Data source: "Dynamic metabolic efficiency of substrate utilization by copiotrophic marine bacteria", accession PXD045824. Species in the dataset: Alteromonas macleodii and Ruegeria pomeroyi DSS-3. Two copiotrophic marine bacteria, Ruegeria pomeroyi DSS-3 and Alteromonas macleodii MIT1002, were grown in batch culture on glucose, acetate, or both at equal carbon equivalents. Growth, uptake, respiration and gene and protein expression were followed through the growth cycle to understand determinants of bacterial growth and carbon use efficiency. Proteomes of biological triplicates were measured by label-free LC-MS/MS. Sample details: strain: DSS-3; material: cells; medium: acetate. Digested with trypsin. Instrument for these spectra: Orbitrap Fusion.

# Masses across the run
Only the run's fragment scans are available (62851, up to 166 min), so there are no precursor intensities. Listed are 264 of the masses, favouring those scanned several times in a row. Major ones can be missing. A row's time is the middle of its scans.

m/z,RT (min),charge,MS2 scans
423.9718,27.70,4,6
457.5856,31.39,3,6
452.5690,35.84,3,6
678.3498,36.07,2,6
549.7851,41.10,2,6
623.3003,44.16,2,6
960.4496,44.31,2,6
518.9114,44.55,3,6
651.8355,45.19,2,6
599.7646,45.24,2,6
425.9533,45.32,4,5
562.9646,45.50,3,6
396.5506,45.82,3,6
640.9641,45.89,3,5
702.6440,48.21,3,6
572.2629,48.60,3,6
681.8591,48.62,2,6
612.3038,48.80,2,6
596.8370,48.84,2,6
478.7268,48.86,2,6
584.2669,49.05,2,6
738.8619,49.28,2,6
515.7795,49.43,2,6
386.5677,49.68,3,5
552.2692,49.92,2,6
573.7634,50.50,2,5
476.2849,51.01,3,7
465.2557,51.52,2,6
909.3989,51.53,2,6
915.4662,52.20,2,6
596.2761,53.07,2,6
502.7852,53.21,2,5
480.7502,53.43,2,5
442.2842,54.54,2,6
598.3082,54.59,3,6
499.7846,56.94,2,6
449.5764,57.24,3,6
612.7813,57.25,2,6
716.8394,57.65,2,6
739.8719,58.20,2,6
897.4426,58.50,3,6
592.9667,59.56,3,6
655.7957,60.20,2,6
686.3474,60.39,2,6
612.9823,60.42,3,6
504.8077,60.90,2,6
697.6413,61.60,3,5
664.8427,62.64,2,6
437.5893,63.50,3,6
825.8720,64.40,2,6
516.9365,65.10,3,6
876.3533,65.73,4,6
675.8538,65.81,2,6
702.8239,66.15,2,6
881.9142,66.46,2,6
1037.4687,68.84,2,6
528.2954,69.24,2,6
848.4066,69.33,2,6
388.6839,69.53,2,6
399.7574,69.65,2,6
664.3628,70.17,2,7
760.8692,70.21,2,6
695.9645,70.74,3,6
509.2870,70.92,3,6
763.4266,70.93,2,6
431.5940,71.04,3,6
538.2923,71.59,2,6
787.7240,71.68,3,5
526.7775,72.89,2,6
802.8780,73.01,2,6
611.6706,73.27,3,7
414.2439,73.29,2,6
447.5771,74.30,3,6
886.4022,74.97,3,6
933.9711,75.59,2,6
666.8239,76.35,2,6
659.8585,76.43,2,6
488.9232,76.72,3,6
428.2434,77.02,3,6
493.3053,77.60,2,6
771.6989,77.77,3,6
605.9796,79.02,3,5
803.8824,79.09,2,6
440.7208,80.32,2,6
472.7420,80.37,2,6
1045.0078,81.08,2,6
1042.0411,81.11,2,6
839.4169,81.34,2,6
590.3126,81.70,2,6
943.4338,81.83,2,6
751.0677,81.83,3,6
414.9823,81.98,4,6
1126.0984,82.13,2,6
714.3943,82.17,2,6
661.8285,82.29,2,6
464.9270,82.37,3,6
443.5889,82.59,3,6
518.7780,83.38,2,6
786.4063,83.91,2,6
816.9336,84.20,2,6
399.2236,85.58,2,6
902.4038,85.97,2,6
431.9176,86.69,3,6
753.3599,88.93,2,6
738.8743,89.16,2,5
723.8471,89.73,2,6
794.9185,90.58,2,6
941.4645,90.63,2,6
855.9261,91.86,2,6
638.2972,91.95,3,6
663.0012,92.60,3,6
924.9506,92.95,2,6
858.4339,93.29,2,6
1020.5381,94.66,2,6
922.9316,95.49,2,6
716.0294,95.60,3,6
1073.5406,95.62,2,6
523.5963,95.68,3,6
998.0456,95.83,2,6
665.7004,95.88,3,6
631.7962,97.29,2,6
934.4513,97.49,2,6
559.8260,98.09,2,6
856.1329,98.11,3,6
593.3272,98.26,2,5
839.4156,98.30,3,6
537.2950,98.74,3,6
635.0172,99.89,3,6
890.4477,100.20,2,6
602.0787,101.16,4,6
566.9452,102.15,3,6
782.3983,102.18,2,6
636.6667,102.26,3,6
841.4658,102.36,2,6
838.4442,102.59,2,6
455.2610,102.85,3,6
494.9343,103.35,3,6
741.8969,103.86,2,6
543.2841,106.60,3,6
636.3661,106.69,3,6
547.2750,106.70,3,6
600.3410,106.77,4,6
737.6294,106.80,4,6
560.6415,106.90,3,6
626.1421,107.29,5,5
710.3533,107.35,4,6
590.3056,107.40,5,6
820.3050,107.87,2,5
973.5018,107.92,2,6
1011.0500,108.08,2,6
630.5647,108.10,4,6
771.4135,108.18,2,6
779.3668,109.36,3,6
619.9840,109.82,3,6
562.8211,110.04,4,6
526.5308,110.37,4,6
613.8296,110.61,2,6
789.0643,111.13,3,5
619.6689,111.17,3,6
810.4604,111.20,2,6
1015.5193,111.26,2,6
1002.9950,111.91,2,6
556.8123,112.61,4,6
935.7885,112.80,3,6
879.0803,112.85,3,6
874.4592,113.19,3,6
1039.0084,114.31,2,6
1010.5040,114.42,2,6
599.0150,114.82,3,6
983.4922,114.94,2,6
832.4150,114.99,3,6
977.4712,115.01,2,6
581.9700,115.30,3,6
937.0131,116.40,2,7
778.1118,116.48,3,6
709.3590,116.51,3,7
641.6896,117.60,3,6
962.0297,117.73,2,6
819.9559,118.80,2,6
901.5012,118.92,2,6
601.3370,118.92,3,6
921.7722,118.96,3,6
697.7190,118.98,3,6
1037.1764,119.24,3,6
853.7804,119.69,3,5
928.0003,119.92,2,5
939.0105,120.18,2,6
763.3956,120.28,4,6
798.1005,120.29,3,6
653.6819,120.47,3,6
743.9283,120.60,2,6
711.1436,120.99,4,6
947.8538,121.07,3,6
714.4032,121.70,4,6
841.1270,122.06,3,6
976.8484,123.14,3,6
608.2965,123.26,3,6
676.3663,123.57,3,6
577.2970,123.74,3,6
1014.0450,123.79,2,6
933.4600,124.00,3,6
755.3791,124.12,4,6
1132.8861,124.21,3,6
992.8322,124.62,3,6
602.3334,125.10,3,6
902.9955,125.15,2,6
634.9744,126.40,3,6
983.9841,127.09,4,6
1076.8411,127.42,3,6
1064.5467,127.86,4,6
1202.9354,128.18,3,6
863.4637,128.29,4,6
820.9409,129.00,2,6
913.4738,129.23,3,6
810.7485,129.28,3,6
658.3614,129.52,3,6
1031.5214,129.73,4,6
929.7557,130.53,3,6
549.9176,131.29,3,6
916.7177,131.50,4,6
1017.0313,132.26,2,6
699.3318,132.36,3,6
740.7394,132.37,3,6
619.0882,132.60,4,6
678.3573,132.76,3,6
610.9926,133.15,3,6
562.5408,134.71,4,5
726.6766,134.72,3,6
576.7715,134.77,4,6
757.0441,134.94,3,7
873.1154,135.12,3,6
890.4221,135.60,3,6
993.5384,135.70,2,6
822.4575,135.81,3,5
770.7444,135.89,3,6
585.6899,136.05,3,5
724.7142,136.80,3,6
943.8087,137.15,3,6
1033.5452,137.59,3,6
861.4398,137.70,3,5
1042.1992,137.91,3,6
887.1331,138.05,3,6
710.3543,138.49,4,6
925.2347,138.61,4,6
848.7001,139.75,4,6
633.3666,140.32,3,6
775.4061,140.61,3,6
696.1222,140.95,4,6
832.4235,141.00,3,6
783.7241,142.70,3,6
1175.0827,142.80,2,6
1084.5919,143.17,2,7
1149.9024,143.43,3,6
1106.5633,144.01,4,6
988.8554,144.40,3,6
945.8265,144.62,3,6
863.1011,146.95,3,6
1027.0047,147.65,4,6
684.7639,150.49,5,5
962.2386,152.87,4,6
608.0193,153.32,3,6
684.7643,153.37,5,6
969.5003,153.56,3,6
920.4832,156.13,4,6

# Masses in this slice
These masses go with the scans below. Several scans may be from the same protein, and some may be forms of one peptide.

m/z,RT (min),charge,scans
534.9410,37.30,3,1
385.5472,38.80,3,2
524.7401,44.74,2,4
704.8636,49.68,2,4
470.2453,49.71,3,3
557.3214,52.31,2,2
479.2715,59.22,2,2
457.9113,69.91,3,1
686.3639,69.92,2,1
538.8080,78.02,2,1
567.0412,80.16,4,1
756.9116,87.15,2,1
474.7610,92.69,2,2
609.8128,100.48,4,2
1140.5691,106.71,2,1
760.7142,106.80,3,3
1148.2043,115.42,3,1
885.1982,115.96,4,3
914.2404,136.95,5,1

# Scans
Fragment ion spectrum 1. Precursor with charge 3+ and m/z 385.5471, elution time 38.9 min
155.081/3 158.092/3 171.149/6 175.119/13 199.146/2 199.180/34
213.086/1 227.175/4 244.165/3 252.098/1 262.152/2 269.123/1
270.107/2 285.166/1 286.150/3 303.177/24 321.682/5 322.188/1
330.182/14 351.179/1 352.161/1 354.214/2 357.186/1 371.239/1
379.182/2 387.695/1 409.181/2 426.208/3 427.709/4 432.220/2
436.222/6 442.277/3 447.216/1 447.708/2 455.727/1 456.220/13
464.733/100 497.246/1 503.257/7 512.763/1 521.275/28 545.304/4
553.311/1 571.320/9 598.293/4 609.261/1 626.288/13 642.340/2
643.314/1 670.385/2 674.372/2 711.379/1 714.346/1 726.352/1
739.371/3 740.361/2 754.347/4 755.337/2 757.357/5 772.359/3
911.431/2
Assignments: 175.119 = y1 +R | 303.177 = y2 +Q | 432.220 = y3 +E | 503.257 = y4 +A | 330.182 = y5++ +R | 387.695 = y6++ +D | 436.222 = y7++ +P | 464.733 = y8++ +G | 521.275 = y9++ +I | 227.175 = b2 +LI | 158.092 = y1-NH3 | 285.166 = y2-H2O | 286.150 = y2-NH3 | 757.357 = y6-NH3 | 379.182 = y6-NH3++ | 427.709 = y7-NH3++ | 911.431 = y8-NH3 | 455.727 = y8-H2O++ | 456.220 = y8-NH3++ | 512.763 = y9-NH3++ | 199.180 = a2 | 155.081 = int. GP | 213.086 = int. PD | 270.107 = int. GPD | 357.186 = int. RAE | 426.208 = int. GPDR
Best match: LIGPDRAEQR (99%)
Source protein: Aminotransferase, class V (SPO1916, Q5LS54)

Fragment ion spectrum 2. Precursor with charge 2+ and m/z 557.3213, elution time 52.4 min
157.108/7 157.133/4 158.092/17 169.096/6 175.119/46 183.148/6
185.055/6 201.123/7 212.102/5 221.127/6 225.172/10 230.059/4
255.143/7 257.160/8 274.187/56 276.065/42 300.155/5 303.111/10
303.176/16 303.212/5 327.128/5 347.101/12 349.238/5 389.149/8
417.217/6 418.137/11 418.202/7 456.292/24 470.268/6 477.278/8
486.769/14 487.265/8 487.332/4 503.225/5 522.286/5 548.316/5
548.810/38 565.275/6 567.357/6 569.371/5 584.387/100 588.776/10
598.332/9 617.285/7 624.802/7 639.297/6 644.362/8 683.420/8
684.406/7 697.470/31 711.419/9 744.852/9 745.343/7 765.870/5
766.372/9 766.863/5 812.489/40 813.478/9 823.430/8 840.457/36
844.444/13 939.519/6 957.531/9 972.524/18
Assignments: 175.119 = y1 +R | 274.187 = y2 +V | 644.362 = y6 | 844.444 = y8 +AE | 957.531 = y9 +L | 470.268 = b4 | 598.332 = b6 +AG | 711.419 = b7 +I | 840.457 = b8 +E | 939.519 = b9 +V | 157.108 = y1-H2O | 158.092 = y1-NH3 | 257.160 = y2-NH3 | 823.430 = b8-NH3 | 683.420 = a7 | 548.316 = p-H2O++ | 548.810 = p-NH3++ | 300.155 = int. GIE
Best match: RLAEAGIEVR (99%)
Source protein: Aminotransferase, class V (SPO1916, Q5LS54)
Another precursor seems to contribute: AAC(+57.02)DLPALRK (2+), giving 303.111 = b3 | 303.212 = y2 | 418.137 = b4 | 487.332 = y4 | 584.387 = y5 | 697.470 = y6 | 972.524 = y8

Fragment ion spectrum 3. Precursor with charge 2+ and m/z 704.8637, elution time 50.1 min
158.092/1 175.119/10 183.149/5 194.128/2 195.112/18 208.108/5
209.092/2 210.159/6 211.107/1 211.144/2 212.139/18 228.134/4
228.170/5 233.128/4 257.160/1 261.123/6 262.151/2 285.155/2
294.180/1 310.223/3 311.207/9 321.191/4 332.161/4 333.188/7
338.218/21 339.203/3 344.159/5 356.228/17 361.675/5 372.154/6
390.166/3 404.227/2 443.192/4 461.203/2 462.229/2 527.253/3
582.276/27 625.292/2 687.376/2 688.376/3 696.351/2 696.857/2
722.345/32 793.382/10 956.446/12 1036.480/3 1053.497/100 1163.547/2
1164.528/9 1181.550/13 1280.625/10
Assignments: 175.119 = y1 +R | 262.151 = y2 +S | 333.188 = y3 +A | 462.229 = y4 +E | 625.292 = y5 +Y | 722.345 = y6 +P | 361.675 = y6++ | 793.382 = y7 +A | 956.446 = y8 +Y | 1053.497 = y9 +P | 527.253 = y9++ | 1181.550 = y10 +Q | 1280.625 = y11 +V | 228.170 = b2 +KV | 356.228 = b3 +Q | 687.376 = b6 +PYA | 158.092 = y1-NH3 | 1036.480 = y9-NH3 | 1163.547 = y10-H2O | 1164.528 = y10-NH3 | 582.276 = y10-H2O++ | 210.159 = b2-H2O | 211.144 = b2-NH3 | 338.218 = b3-H2O | 339.203 = b3-NH3 | 696.351 = p-NH3++ | 228.134 = int. VQ | 233.128 = int. PY-CO | 261.123 = int. PY | 332.161 = int. PYA | 372.154 = int. PYE-H2O | 390.166 = int. PYE | 461.203 = int. APYE | 696.857 = p-NH3++ isotope
Best match: KVQPYAPYEASR (99%)
Source protein: Aminotransferase, class V (SPO1916, Q5LS54)

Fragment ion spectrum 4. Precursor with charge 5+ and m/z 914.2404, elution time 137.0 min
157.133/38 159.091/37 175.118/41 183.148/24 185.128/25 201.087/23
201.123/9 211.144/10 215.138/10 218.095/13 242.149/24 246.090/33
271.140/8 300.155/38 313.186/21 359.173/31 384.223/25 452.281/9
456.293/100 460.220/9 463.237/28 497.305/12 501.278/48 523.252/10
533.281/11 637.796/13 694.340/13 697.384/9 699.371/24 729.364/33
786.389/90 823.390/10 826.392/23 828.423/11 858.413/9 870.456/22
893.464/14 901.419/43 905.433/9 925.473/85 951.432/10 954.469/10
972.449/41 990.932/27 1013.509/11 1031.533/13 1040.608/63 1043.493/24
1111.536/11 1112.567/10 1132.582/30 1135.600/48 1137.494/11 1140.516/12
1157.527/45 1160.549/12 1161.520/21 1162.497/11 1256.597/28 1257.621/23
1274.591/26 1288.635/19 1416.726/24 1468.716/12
Assignments: no ion series assigned
Best match: unknown

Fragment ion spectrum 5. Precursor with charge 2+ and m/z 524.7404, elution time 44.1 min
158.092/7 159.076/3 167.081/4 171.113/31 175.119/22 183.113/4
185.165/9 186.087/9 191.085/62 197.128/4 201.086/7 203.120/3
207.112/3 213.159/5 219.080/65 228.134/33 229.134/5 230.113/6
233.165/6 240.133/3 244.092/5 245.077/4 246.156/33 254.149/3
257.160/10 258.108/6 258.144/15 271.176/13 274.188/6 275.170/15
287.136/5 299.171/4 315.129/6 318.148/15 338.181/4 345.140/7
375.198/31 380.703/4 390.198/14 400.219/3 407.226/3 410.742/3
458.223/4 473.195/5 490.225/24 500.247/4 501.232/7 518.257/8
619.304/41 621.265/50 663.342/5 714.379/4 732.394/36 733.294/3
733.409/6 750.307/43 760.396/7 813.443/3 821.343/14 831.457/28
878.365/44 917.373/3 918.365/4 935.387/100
Assignments: 175.119 = y1 +R | 246.156 = y2 +A | 375.198 = y3 +E | 490.225 = y4 +D | 621.265 = y5 +M | 750.307 = y6 +E | 821.343 = y7 +A | 878.365 = y8 +G | 935.387 = y9 +G | 171.113 = b2 +LG | 228.134 = b3 +G | 299.171 = b4 +A | 158.092 = y1-NH3 | 473.195 = y4-NH3 | 917.373 = y9-H2O | 918.365 = y9-NH3 | 271.176 = a4 | 186.087 = int. GGA | 201.086 = int. AE | 245.077 = int. DE | 258.108 = int. GAE | 315.129 = int. GGAE
Best match: LGGAEMDEAR (99%)
Source protein: Aminotransferase, class V (SPO1916, Q5LS54)
Another precursor seems to contribute: SMVLTQDQK (2+), giving 219.080 = b2 | 275.170 = y2 | 318.148 = b3 | 390.198 = y3 | 518.257 = y4 | 619.304 = y5 | 831.457 = y7

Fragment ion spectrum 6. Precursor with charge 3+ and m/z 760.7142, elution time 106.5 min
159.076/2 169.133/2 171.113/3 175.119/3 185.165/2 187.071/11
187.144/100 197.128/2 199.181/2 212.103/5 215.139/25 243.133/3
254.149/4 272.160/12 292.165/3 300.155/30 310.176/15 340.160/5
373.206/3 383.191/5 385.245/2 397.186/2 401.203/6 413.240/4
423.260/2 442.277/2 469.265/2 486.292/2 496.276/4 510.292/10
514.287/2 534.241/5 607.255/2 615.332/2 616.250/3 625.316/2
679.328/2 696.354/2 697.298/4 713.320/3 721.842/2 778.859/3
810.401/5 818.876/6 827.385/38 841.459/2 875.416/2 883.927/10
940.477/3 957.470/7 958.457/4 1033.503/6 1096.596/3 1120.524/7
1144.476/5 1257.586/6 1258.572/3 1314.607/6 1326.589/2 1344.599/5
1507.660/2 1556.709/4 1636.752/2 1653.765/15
Assignments: 310.176 = y2 +YK | 423.260 = y3 +L | 510.292 = y4 +S | 625.316 = y5 +D | 696.354 = y6 +A | 810.401 = y7 +N | 957.470 = y8 +F | 1120.524 = y9 +Y | 1257.586 = y10 +H | 1314.607 = y11 +G | 721.842 = y12++ +Q | 1556.709 = y13 +N | 778.859 = y13++ | 1653.765 = y14 +P | 827.385 = y14++ | 883.927 = y15++ +L | 940.477 = y16++ +L | 1033.503 = y18++ +GE | 215.139 = b2 +TL | 272.160 = b3 +G | 401.203 = b4 +E | 514.287 = b5 +L | 292.165 = y2-H2O | 679.328 = y6-NH3 | 397.186 = y7-NH3++ | 713.320 = y12-NH3++ | 1636.752 = y14-NH3 | 818.876 = y14-NH3++ | 875.416 = y15-NH3++ | 197.128 = b2-H2O | 254.149 = b3-H2O | 383.191 = b4-H2O | 496.276 = b5-H2O | 187.144 = a2 | 373.206 = a4 | 486.292 = a5 | 159.076 = int. GE-CO | 171.113 = int. LG | 187.071 = int. GE | 212.103 = int. PN | 243.133 = int. EL | 300.155 = int. LGE | 340.160 = int. PNQ | 413.240 = int. LGEL | 534.241 = int. PNQGH
Best match: TLGELLPNQGHYFNADSLYK (99%)
Source protein: Aminotransferase, class V (SPO1916, Q5LS54)

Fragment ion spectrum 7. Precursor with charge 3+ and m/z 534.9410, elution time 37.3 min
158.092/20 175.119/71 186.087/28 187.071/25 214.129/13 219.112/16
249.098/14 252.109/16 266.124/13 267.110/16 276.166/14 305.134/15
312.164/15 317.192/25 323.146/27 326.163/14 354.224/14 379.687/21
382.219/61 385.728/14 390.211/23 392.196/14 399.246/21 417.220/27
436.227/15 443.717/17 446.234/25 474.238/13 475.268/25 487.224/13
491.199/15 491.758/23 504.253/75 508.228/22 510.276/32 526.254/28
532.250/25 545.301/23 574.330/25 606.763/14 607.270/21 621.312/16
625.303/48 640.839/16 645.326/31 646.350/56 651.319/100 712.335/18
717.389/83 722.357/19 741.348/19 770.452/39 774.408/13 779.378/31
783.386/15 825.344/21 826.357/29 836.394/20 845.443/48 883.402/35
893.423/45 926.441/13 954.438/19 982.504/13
Assignments: 175.119 = y1 +R | 317.192 = y3 +AA | 446.234 = y4 +E | 545.301 = y5 +V | 646.350 = y6 +T | 717.389 = y7 +A | 845.443 = y8 +Q | 982.504 = y9 +H | 491.758 = y9++ | 640.839 = y12++ +NAI | 186.087 = b2 +AN | 323.146 = b3 +H | 508.228 = b5 +NA | 621.312 = b6 +I | 379.687 = b7++ +H | 443.717 = b8++ +Q | 305.134 = b3-H2O | 491.199 = b5-NH3 | 741.348 = b7-NH3 | 158.092 = a2 | 436.227 = int. HNAI
Best match: ANHNAIHQATVEAAR (99%)
Source protein: 3'-phosphate/5'-hydroxy nucleic acid ligase (SPO0160, Q5LWW1)

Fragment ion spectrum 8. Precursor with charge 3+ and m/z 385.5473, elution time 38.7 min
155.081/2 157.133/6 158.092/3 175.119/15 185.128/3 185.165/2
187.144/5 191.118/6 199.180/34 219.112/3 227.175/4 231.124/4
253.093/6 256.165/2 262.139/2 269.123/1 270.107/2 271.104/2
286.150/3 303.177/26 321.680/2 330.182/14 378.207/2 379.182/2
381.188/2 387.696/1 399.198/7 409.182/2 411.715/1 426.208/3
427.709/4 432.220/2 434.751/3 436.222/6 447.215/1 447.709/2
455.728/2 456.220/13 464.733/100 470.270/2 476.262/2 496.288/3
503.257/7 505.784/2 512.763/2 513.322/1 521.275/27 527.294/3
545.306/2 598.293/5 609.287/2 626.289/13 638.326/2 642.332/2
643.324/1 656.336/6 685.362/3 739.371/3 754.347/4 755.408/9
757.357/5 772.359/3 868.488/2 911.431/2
The same precursor as scan 1 and at about the same time. The peaks in common include that scan's y2, y3, y4, y5++, y6++, y7++, y8++ and y9++.
Assignments: 175.119 = y1 +R | 303.177 = y2 +Q | 432.220 = y3 +E | 503.257 = y4 +A | 330.182 = y5++ +R | 387.696 = y6++ +D | 436.222 = y7++ +P | 464.733 = y8++ +G | 521.275 = y9++ +I | 227.175 = b2 +LI | 158.092 = y1-NH3 | 286.150 = y2-NH3 | 642.332 = y5-NH3 | 757.357 = y6-NH3 | 379.182 = y6-NH3++ | 427.709 = y7-NH3++ | 911.431 = y8-NH3 | 455.728 = y8-H2O++ | 456.220 = y8-NH3++ | 512.763 = y9-NH3++ | 199.180 = a2 | 155.081 = int. GP | 270.107 = int. GPD | 426.208 = int. GPDR
Best match: LIGPDRAEQR (99%)
Source protein: Aminotransferase, class V (SPO1916, Q5LS54)

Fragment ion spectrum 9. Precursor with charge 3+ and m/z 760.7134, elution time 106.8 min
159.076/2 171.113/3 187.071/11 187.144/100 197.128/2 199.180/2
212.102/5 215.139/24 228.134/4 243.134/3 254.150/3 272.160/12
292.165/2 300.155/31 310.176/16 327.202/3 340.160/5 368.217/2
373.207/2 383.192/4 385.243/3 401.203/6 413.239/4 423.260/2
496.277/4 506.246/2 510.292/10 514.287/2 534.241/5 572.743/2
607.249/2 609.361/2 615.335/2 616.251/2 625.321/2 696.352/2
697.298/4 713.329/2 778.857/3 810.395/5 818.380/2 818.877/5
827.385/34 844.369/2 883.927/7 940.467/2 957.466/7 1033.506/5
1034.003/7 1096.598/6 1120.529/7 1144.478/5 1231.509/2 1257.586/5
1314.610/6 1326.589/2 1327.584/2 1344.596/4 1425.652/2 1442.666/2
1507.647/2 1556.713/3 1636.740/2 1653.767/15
Same precursor as scan 6 and at about the same time. The peaks in common include that scan's y11, y13, y13++, y14, y14++, y15++, y16++ and y18++.
Assignments: 310.176 = y2 +YK | 423.260 = y3 +L | 510.292 = y4 +S | 625.321 = y5 +D | 696.352 = y6 +A | 810.395 = y7 +N | 957.466 = y8 +F | 1120.529 = y9 +Y | 1257.586 = y10 +H | 1314.610 = y11 +G | 1442.666 = y12 +Q | 1556.713 = y13 +N | 778.857 = y13++ | 1653.767 = y14 +P | 827.385 = y14++ | 883.927 = y15++ +L | 940.467 = y16++ +L | 1033.506 = y18++ +GE | 215.139 = b2 +TL | 272.160 = b3 +G | 401.203 = b4 +E | 514.287 = b5 +L | 292.165 = y2-H2O | 1425.652 = y12-NH3 | 713.329 = y12-NH3++ | 1636.740 = y14-NH3 | 818.380 = y14-H2O++ | 818.877 = y14-NH3++ | 197.128 = b2-H2O | 254.150 = b3-H2O | 383.192 = b4-H2O | 496.277 = b5-H2O | 609.361 = b6-H2O | 187.144 = a2 | 373.207 = a4 | 159.076 = int. GE-CO | 171.113 = int. LG | 187.071 = int. GE | 212.102 = int. PN | 243.134 = int. EL | 300.155 = int. LGE | 340.160 = int. PNQ | 413.239 = int. LGEL | 534.241 = int. PNQGH | 1034.003 = y18++ isotope
Best match: TLGELLPNQGHYFNADSLYK (99%)
Source protein: Aminotransferase, class V (SPO1916, Q5LS54)

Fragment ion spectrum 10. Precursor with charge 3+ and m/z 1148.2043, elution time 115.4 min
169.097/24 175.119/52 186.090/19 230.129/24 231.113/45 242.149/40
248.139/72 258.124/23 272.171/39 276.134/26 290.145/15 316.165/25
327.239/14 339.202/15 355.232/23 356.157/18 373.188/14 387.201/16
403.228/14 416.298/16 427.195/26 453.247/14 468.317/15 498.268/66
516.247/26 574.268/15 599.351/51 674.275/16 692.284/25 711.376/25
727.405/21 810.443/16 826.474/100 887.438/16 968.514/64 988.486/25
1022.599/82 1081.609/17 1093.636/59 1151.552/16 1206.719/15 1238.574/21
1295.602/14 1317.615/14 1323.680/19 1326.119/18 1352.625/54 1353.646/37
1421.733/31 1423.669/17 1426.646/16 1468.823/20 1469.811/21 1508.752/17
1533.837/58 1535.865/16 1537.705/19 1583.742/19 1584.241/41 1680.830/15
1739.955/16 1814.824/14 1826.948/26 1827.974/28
Assignments: 175.119 = y1 +R | 290.145 = y2 +D | 403.228 = y3 +I | 599.351 = y5 +PV | 727.405 = y6 +Q | 887.438 = y7 +C(+57.02) | 988.486 = y8 +T | 1151.552 = y9 +Y | 1238.574 = y10 +S | 1295.602 = y11 +G | 1352.625 = y12 +G | 1423.669 = y13 +A | 1537.705 = y14 +N | 1326.119 = y24++ | 1583.742 = y29++ | 276.134 = b2 +QF | 373.188 = b3 +P | 1317.615 = y24-NH3++ | 258.124 = b2-H2O | 356.157 = b3-NH3 | 427.195 = b4-NH3 | 574.268 = b5-NH3 | 248.139 = a2 | 316.165 = int. FPA | 387.201 = int. PAFA | 516.247 = int. PAFAE | 1584.241 = y29++ isotope
Best match: QFPAFAEPSLHGQAFFENAGGSYTC(+57.02)QPVIDR as its M+1 isotope (99%)
Source protein: Aminotransferase, class V (SPO1916, Q5LS54)

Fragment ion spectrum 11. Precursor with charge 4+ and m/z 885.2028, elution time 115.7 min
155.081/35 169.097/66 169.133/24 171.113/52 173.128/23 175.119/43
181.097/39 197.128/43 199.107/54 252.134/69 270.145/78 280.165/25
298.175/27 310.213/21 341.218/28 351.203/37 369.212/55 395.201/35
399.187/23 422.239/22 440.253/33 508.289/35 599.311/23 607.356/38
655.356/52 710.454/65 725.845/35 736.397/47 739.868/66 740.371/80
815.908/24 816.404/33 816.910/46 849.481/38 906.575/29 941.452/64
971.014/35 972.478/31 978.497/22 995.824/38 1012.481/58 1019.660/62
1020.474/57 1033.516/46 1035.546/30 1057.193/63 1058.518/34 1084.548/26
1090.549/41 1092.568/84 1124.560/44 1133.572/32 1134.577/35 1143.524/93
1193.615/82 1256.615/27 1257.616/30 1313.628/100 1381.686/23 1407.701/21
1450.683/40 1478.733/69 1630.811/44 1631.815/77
Assignments: 175.119 = y1 +R | 508.289 = y4 +YAV | 655.356 = y5 +F | 941.452 = y9 | 1012.481 = y10 +A | 1143.524 = y11 +M | 1256.615 = y12 +I | 1313.628 = y13 +G | 1450.683 = y14 +H | 725.845 = y14++ | 995.824 = y29+++ | 1033.516 = y30+++ +L | 1057.193 = y31+++ +A | 169.097 = b2 +AP | 270.145 = b3 +T | 369.212 = b4 +V | 440.253 = b5 +A | 1058.518 = y21-NH3++ | 252.134 = b3-H2O | 351.203 = b4-H2O | 422.239 = b5-H2O | 1035.546 = b21-H2O++ | 341.218 = a4 | 155.081 = int. PG | 169.133 = int. PV-CO | 171.113 = int. VA | 181.097 = int. PT-H2O | 197.128 = int. PV | 199.107 = int. PT | 280.165 = int. PTV-H2O | 298.175 = int. PTV | 1257.616 = y12 isotope
Best match: APTVALAMNRPGEPVAAELAQHGIMAGGGDFYAVR (90%)
Source protein: Aminotransferase, class V (SPO1916, Q5LS54)

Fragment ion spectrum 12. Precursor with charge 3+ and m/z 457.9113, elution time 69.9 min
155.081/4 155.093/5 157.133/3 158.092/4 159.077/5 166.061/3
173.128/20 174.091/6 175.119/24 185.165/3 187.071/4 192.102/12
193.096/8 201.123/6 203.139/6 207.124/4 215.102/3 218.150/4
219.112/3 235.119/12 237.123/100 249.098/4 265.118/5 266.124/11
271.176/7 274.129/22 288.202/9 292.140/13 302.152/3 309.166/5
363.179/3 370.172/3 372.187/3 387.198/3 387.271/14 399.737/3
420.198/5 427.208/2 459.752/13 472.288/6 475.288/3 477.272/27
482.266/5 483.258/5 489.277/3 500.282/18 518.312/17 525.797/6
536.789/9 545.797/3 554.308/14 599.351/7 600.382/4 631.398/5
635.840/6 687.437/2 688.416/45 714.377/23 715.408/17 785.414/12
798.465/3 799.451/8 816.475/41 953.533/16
Assignments: 175.119 = y1 +R | 288.202 = y2 +I | 387.271 = y3 +V | 518.312 = y4 +M | 631.398 = y5 +L | 688.416 = y6 +G | 816.475 = y7 +Q | 953.533 = y8 +H | 477.272 = y8++ | 525.797 = y9++ +P | 554.308 = y10++ +G | 635.840 = y11++ +Y | 265.118 = b2 +TY | 158.092 = y1-NH3 | 271.176 = y2-NH3 | 799.451 = y7-NH3 | 545.797 = y10-NH3++ | 237.123 = a2 | 155.081 = int. GP | 207.124 = int. PH-CO | 235.119 = int. PH | 266.124 = int. HQ | 292.140 = int. GPH | 302.152 = int. GLM | 363.179 = int. PHQ | 420.198 = int. GPHQ
Best match: TYGPHQGLMVIR (99%)
Source protein: Aminotransferase, class V (SPO1916, Q5LS54)
Another precursor seems to contribute: KGSNIVDAI (2+), giving 203.139 = y2 | 387.198 = b4 | 500.282 = b5 | 599.351 = b6 | 714.377 = b7 | 785.414 = b8

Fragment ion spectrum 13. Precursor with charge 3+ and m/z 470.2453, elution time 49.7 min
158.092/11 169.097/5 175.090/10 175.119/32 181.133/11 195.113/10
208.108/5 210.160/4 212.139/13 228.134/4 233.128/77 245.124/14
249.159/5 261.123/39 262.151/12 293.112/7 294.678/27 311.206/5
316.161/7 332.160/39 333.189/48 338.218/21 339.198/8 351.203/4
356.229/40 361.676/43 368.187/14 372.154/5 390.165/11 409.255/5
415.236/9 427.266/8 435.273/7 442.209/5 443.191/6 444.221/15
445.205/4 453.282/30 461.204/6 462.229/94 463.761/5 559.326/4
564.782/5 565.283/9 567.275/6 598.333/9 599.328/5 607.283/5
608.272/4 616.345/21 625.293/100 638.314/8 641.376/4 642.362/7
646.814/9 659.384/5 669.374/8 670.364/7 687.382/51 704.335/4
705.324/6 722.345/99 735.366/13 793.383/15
The same neutral mass as scan 3, at another charge and at about the same time. Recurring here: scan 3's y1, y2, y3, y4, y5, y6, y6++ and y7.
Assignments: 175.119 = y1 +R | 262.151 = y2 +S | 333.189 = y3 +A | 462.229 = y4 +E | 625.293 = y5 +Y | 722.345 = y6 +P | 361.676 = y6++ | 793.383 = y7 +A | 356.229 = b3 +KVQ | 453.282 = b4 +P | 616.345 = b5 +Y | 687.382 = b6 +A | 158.092 = y1-NH3 | 245.124 = y2-NH3 | 316.161 = y3-NH3 | 444.221 = y4-H2O | 445.205 = y4-NH3 | 607.283 = y5-H2O | 608.272 = y5-NH3 | 704.335 = y6-H2O | 705.324 = y6-NH3 | 210.160 = b2-H2O | 338.218 = b3-H2O | 435.273 = b4-H2O | 598.333 = b5-H2O | 669.374 = b6-H2O | 565.283 = b10-H2O++ | 659.384 = a6 | 169.097 = int. AP | 228.134 = int. VQ | 233.128 = int. PY-CO | 261.123 = int. PY | 293.112 = int. YE | 332.160 = int. PYA | 372.154 = int. PYE-H2O | 390.165 = int. PYE | 461.204 = int. APYE
Best match: KVQPYAPYEASR (99%)
Source protein: Aminotransferase, class V (SPO1916, Q5LS54)

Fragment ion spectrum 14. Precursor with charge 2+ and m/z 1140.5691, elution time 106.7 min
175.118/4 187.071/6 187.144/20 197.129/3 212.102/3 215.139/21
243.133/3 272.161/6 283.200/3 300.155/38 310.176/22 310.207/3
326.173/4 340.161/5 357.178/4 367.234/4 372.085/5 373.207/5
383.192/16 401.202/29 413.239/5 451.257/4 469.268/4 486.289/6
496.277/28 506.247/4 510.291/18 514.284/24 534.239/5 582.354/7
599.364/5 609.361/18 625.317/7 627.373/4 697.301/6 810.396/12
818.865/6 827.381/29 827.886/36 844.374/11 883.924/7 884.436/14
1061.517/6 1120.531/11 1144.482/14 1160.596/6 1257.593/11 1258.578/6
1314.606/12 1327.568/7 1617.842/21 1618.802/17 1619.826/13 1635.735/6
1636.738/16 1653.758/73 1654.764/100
The same neutral mass as scan 6, in a different charge state and at about the same time. Shared peaks include scan 6's y5, y7, y9, y10, y11, y14, y14++ and y15++.
Assignments: 310.176 = y2 +YK | 510.291 = y4 +SL | 625.317 = y5 +D | 810.396 = y7 +NA | 1120.531 = y9 +YF | 1257.593 = y10 +H | 1314.606 = y11 +G | 1653.758 = y14 +PNQ | 827.381 = y14++ | 883.924 = y15++ +L | 215.139 = b2 +TL | 272.161 = b3 +G | 401.202 = b4 +E | 514.284 = b5 +L | 627.373 = b6 +L | 1160.596 = b11 | 1635.735 = y14-H2O | 1636.738 = y14-NH3 | 818.865 = y14-NH3++ | 197.129 = b2-H2O | 383.192 = b4-H2O | 496.277 = b5-H2O | 609.361 = b6-H2O | 187.144 = a2 | 373.207 = a4 | 486.289 = a5 | 187.071 = int. GE | 212.102 = int. PN | 243.133 = int. EL | 300.155 = int. LGE | 340.161 = int. PNQ | 413.239 = int. LGEL | 534.239 = int. PNQGH | 697.301 = int. PNQGHY | 827.886 = y14++ isotope | 1654.764 = y14 isotope
Best match: TLGELLPNQGHYFNADSLYK (99%)
Source protein: Aminotransferase, class V (SPO1916, Q5LS54)

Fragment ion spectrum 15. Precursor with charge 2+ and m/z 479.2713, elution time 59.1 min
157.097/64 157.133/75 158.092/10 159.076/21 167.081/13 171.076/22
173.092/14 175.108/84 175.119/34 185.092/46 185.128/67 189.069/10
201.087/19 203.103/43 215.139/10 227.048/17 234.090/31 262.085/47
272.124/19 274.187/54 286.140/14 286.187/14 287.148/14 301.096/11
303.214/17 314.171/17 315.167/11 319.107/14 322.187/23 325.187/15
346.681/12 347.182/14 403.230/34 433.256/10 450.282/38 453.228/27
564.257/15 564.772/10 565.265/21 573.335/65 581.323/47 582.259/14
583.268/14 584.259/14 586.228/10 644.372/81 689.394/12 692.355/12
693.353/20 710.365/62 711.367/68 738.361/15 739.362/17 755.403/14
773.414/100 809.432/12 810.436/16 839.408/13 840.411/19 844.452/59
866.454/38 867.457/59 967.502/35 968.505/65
Compared with scan 2, the neutral mass is about 156.10 Da lighter. Recurring here: scan 2's y1, y2, y6 and y8. Moved by the same mass: that scan's b4 to 314.171 (b3 here).
Assignments: 175.119 = y1 +R | 274.187 = y2 +V | 403.230 = y3 +E | 573.335 = y5 +GI | 644.372 = y6 +A | 773.414 = y7 +E | 844.452 = y8 +A | 185.128 = b2 +LA | 314.171 = b3 +E | 158.092 = y1-NH3 | 755.403 = y7-H2O | 157.133 = a2 | 272.124 = int. AEA
Best match: LAEAGIEVR (99%)
Source protein: Aminotransferase, class V (SPO1916, Q5LS54)

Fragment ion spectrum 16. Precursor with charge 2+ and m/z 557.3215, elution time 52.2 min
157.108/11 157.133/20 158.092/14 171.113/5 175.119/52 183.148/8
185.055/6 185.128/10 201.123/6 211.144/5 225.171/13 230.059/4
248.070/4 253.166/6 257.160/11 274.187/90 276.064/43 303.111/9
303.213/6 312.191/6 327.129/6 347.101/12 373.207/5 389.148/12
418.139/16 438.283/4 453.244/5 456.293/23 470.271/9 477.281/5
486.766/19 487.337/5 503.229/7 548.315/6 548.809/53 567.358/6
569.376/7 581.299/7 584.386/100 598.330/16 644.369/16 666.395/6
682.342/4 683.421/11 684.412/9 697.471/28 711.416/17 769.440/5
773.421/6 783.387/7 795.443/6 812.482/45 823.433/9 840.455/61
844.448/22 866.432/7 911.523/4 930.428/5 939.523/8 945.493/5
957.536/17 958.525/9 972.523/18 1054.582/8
Same precursor as scan 2 and at about the same time. Shared peaks include scan 2's b7, b8, b9, y1, y2, y6, y8 and y9.
Assignments: 175.119 = y1 +R | 274.187 = y2 +V | 644.369 = y6 | 773.421 = y7 +E | 844.448 = y8 +A | 957.536 = y9 +L | 470.271 = b4 | 598.330 = b6 +AG | 711.416 = b7 +I | 840.455 = b8 +E | 939.523 = b9 +V | 157.108 = y1-H2O | 158.092 = y1-NH3 | 257.160 = y2-NH3 | 253.166 = b2-NH3 | 453.244 = b4-NH3 | 581.299 = b6-NH3 | 823.433 = b8-NH3 | 683.421 = a7 | 911.523 = a9 | 548.315 = p-H2O++ | 548.809 = p-NH3++ | 157.133 = int. LA-CO | 171.113 = int. GI | 185.128 = int. LA
Best match: RLAEAGIEVR (99%)
Source protein: Aminotransferase, class V (SPO1916, Q5LS54)
Another precursor seems to contribute: AAC(+57.02)DLPALRK (2+), giving 303.111 = b3 | 303.213 = y2 | 418.139 = b4 | 487.337 = y4 | 584.386 = y5 | 697.471 = y6 | 972.523 = y8

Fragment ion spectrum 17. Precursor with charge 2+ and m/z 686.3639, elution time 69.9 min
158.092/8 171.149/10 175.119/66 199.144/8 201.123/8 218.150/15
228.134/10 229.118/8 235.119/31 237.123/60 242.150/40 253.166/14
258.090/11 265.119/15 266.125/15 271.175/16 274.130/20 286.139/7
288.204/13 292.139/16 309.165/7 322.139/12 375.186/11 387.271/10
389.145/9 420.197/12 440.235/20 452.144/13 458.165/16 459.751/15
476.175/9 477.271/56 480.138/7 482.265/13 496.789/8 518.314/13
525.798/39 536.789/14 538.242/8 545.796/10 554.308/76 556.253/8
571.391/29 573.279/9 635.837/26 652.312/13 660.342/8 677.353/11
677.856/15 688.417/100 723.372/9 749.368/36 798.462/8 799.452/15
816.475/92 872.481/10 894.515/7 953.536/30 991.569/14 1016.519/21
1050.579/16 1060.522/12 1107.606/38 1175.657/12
The same neutral mass as scan 12, in a different charge state and at about the same time. Shared peaks include scan 12's y4, y6, y7, y8, y8++, y9++, y10++ and y11++.
Assignments: 175.119 = y1 +R | 288.204 = y2 +I | 387.271 = y3 +V | 518.314 = y4 +M | 688.417 = y6 +GL | 816.475 = y7 +Q | 953.536 = y8 +H | 477.271 = y8++ | 1050.579 = y9 +P | 525.798 = y9++ | 1107.606 = y10 +G | 554.308 = y10++ | 635.837 = y11++ +Y | 265.119 = b2 +TY | 322.139 = b3 +G | 556.253 = b5 +PH | 158.092 = y1-NH3 | 271.175 = y2-NH3 | 799.452 = y7-NH3 | 545.796 = y10-NH3++ | 538.242 = b5-H2O | 237.123 = a2 | 677.353 = p-H2O++ | 677.856 = p-NH3++ | 235.119 = int. PH | 266.125 = int. HQ | 292.139 = int. GPH | 420.197 = int. GPHQ
Best match: TYGPHQGLMVIR (99%)
Source protein: Aminotransferase, class V (SPO1916, Q5LS54)

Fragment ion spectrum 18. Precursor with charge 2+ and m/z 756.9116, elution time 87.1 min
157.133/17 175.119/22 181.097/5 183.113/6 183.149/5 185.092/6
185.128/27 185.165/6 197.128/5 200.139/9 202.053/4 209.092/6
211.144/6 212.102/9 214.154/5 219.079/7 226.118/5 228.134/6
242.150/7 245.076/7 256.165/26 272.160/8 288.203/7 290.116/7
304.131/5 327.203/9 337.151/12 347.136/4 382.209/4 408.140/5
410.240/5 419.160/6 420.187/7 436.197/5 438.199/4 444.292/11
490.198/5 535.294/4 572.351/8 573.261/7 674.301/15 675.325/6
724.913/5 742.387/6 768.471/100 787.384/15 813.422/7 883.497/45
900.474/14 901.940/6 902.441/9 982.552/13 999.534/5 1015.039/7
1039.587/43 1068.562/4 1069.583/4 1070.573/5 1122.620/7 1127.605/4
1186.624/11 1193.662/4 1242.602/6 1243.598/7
Assignments: 175.119 = y1 +R | 288.203 = y2 +L | 444.292 = y4 +GV | 572.351 = y5 +Q | 768.471 = y7 +PV | 883.497 = y8 +D | 1039.587 = y10 +GV | 1186.624 = y11 +M(+15.99) | 185.128 = b2 +AL | 256.165 = b3 +A | 327.203 = b4 +A | 1122.620 = y11-CH4SO | 1193.662 = y12-CH4SO | 410.240 = b5-CH4SO | 157.133 = a2 | 724.913 = p-CH4SO++ | 197.128 = int. PV | 200.139 = int. VQ-CO | 219.079 = int. AM(+15.99) | 228.134 = int. VQ | 290.116 = int. AAM(+15.99) | 304.131 = int. M(+15.99)GV | 347.136 = int. AAM(+15.99)G | 382.209 = int. PVQG | 419.160 = int. M(+15.99)GVD
Best match: ALAAM(+15.99)GVDPVQGVLR (99%)
Source protein: Aminotransferase, class V (SPO1916, Q5LS54)
Another precursor seems to contribute: EPQTYEDYDEVIITHTC(+57.02)R (3+), giving 436.197 = y3 | 674.301 = y5 | 787.384 = y6 | 900.474 = y7 | 999.534 = y8

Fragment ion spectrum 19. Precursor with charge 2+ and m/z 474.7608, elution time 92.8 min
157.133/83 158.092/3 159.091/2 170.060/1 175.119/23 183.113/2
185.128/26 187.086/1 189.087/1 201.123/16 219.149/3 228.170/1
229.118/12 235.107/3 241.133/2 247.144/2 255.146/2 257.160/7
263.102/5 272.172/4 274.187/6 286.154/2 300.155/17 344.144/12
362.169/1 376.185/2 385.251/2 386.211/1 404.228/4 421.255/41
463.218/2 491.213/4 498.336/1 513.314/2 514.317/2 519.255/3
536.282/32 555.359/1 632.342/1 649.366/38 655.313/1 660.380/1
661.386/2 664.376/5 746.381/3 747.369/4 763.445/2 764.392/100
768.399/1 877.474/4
Assignments: 175.119 = y1 +R | 274.187 = y2 +V | 421.255 = y3 +F | 536.282 = y4 +D | 649.366 = y5 +I | 764.392 = y6 +D | 877.474 = y7 +L | 185.128 = b2 +AL | 300.155 = b3 +D | 158.092 = y1-NH3 | 257.160 = y2-NH3 | 404.228 = y3-NH3 | 519.255 = y4-NH3 | 632.342 = y5-NH3 | 746.381 = y6-H2O | 747.369 = y6-NH3 | 157.133 = a2 | 201.123 = int. LD-CO | 219.149 = int. FV-CO | 229.118 = int. LD | 235.107 = int. DF-CO | 247.144 = int. FV | 263.102 = int. DF | 344.144 = int. DID | 362.169 = int. DFV | 376.185 = int. IDF | 491.213 = int. DIDF
Best match: ALDIDFVR (99%)
Source protein: Aminotransferase, class V (SPO1916, Q5LS54)

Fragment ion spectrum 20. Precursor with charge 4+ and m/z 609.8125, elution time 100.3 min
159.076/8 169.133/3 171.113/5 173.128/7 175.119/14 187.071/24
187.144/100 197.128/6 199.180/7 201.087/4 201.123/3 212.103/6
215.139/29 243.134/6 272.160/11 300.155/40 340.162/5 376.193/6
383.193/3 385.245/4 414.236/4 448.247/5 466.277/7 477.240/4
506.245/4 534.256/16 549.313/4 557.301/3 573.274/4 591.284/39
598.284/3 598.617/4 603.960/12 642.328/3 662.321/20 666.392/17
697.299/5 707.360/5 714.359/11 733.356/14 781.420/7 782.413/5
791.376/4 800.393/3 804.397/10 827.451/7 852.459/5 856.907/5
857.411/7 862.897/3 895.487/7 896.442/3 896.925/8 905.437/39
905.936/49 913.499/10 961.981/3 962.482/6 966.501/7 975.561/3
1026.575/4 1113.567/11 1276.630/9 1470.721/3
Compared with scan 14, the neutral mass is about 156.10 Da heavier. Shared peaks include scan 14's b2 and b3. Moved by the same mass: scan 14's y2 to 466.277 (y3 here), y4 to 666.392 (y5 here), y5 to 781.420 (y6 here), y7 to 966.501 (y8 here), y9 to 1276.630 (y10 here).
Assignments: 175.119 = y1 +R | 466.277 = y3 +YK | 666.392 = y5 +SL | 781.420 = y6 +D | 852.459 = y7 +A | 966.501 = y8 +N | 1113.567 = y9 +F | 1276.630 = y10 +Y | 856.907 = y14++ | 905.437 = y15++ +P | 603.960 = y15+++ | 961.981 = y16++ +L | 215.139 = b2 +TL | 272.160 = b3 +G | 791.376 = y13-NH3++ | 896.925 = y15-NH3++ | 197.128 = b2-H2O | 383.193 = b4-H2O | 187.144 = a2 | 159.076 = int. GE-CO | 171.113 = int. LG | 173.128 = int. SL-CO | 187.071 = int. GE | 201.123 = int. SL | 212.103 = int. PN | 243.134 = int. EL | 300.155 = int. LGE | 340.162 = int. PNQ | 697.299 = int. PNQGHY | 857.411 = y14++ isotope | 905.936 = y15++ isotope | 962.482 = y16++ isotope
Best match: TLGELLPNQGHYFNADSLYKR (99%)
Source protein: Aminotransferase, class V (SPO1916, Q5LS54)
Another precursor seems to contribute: LTAGALDLTGLAAAGGTGSGR (3+), giving 376.193 = y4 | 414.236 = b5 | 477.240 = y5 | 591.284 = y7 | 662.321 = y8 | 733.356 = y9 | 804.397 = y10 | 913.499 = b10 | 1026.575 = b11

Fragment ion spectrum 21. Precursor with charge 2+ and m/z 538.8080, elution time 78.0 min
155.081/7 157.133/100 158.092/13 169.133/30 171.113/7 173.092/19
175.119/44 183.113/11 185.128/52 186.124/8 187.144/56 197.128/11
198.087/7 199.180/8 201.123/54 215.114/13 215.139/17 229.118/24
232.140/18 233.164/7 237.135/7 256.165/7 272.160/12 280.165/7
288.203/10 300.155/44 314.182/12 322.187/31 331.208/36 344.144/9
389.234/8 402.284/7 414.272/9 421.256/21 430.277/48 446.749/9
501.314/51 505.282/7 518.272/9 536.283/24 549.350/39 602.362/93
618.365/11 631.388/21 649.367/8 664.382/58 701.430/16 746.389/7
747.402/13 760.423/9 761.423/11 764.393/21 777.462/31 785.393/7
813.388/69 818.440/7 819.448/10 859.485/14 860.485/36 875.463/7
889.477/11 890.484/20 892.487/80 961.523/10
Against scan 19, this peptide measures about 128.09 Da heavier. Shared peaks include scan 19's b2 and b3. Shifted by that mass: scan 19's y2 to 402.284 (y3 here), y3 to 549.350 (y4 here), y4 to 664.382 (y5 here), y5 to 777.462 (y6 here), y6 to 892.487 (y7 here).
Assignments: 402.284 = y3 +VRK | 549.350 = y4 +F | 664.382 = y5 +D | 777.462 = y6 +I | 389.234 = y6++ | 892.487 = y7 +D | 446.749 = y7++ | 185.128 = b2 +AL | 300.155 = b3 +D | 875.463 = y7-NH3 | 157.133 = a2 | 272.160 = a3 | 344.144 = int. DID | 518.272 = int. DFVR
Best match: ALDIDFVRK (99%)
Source protein: Aminotransferase, class V (SPO1916, Q5LS54)
Another precursor seems to contribute: LAHVDYGGPVTAVVGR (3+), giving 175.119 = y1 | 232.140 = y2 | 322.187 = b3 | 331.208 = y3 | 421.256 = b4 | 430.277 = y4 | 501.314 = y5 | 536.283 = b5 | 602.362 = y6 | 701.430 = y7 | 813.388 = b8

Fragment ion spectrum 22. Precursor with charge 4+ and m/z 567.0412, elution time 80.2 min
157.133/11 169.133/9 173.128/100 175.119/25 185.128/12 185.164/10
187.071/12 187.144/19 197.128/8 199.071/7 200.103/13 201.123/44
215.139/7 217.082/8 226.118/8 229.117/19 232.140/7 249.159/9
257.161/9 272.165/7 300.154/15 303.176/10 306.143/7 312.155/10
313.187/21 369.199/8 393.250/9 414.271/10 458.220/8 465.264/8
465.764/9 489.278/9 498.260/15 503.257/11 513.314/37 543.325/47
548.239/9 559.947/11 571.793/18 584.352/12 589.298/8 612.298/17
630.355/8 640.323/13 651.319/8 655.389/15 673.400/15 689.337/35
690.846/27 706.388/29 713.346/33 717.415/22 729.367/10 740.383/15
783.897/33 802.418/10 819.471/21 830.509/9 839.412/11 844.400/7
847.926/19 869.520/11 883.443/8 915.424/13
Assignments: 175.119 = y1 +R | 498.260 = y10++ | 571.793 = y11++ +F | 640.323 = y12++ +H | 690.846 = y13++ +T | 740.383 = y14++ +V | 783.897 = y15++ +S | 883.443 = y17++ +AQ | 589.298 = y17+++ | 651.319 = y19+++ +DA | 201.123 = b2 +TV | 847.926 = b17++ | 839.412 = b17-NH3++ | 173.128 = a2 | 300.154 = int. LDA
Best match: TVLDAAQSVTHFGPGGRPQGNR (99%)
Source protein: 3'-phosphate/5'-hydroxy nucleic acid ligase (SPO0160, Q5LWW1)
Another precursor seems to contribute: ADPDRFAAAMAAPVAAR (3+), giving 187.071 = b2 | 513.314 = y5 | 584.352 = y6 | 655.389 = y7 | 915.424 = b9

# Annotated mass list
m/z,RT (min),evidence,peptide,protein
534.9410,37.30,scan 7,ANHNAIHQATVEAAR,3'-phosphate/5'-hydroxy nucleic acid ligase (Q5LWW1)
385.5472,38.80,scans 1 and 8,LIGPDRAEQR,"Aminotransferase, class V (Q5LS54)"
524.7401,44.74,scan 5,LGGAEMDEAR,"Aminotransferase, class V (Q5LS54)"
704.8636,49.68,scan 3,KVQPYAPYEASR,"Aminotransferase, class V (Q5LS54)"
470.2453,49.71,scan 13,KVQPYAPYEASR,"Aminotransferase, class V (Q5LS54)"
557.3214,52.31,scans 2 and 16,RLAEAGIEVR,"Aminotransferase, class V (Q5LS54)"
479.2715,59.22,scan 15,LAEAGIEVR,"Aminotransferase, class V (Q5LS54)"
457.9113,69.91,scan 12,TYGPHQGLMVIR,"Aminotransferase, class V (Q5LS54)"
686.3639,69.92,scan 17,TYGPHQGLMVIR,"Aminotransferase, class V (Q5LS54)"
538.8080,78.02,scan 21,ALDIDFVRK,"Aminotransferase, class V (Q5LS54)"
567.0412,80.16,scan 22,TVLDAAQSVTHFGPGGRPQGNR,3'-phosphate/5'-hydroxy nucleic acid ligase (Q5LWW1)
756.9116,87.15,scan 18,ALAAM(+15.99)GVDPVQGVLR,"Aminotransferase, class V (Q5LS54)"
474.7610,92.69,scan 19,ALDIDFVR,"Aminotransferase, class V (Q5LS54)"
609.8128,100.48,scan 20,TLGELLPNQGHYFNADSLYKR,"Aminotransferase, class V (Q5LS54)"
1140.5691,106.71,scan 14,TLGELLPNQGHYFNADSLYK,"Aminotransferase, class V (Q5LS54)"
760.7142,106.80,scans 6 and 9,TLGELLPNQGHYFNADSLYK,"Aminotransferase, class V (Q5LS54)"
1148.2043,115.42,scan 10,QFPAFAEPSLHGQAFFENAGGSYTC(+57.02)QPVIDR as its M+1 isotope,"Aminotransferase, class V (Q5LS54)"
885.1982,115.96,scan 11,APTVALAMNRPGEPVAAELAQHGIMAGGGDFYAVR,"Aminotransferase, class V (Q5LS54)"
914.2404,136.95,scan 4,no label,-

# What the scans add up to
- Scans 1, 2, 3, 5, 6, 8, 9, 10, 11, 12, 13, 14, 15, 16, 17, 18, 19, 20 and 21: 13 peptides of Aminotransferase, class V (SPO1916, Q5LS54). These scans cover residues 2-41, 50-71, 128-137, 223-234, 236-256 and 325-384 of its 407 residues.
- Scans 7 and 22: 2 peptides of 3'-phosphate/5'-hydroxy nucleic acid ligase (SPO0160, Q5LWW1). These scans cover residues 158-179 and 294-308 of its 470 residues.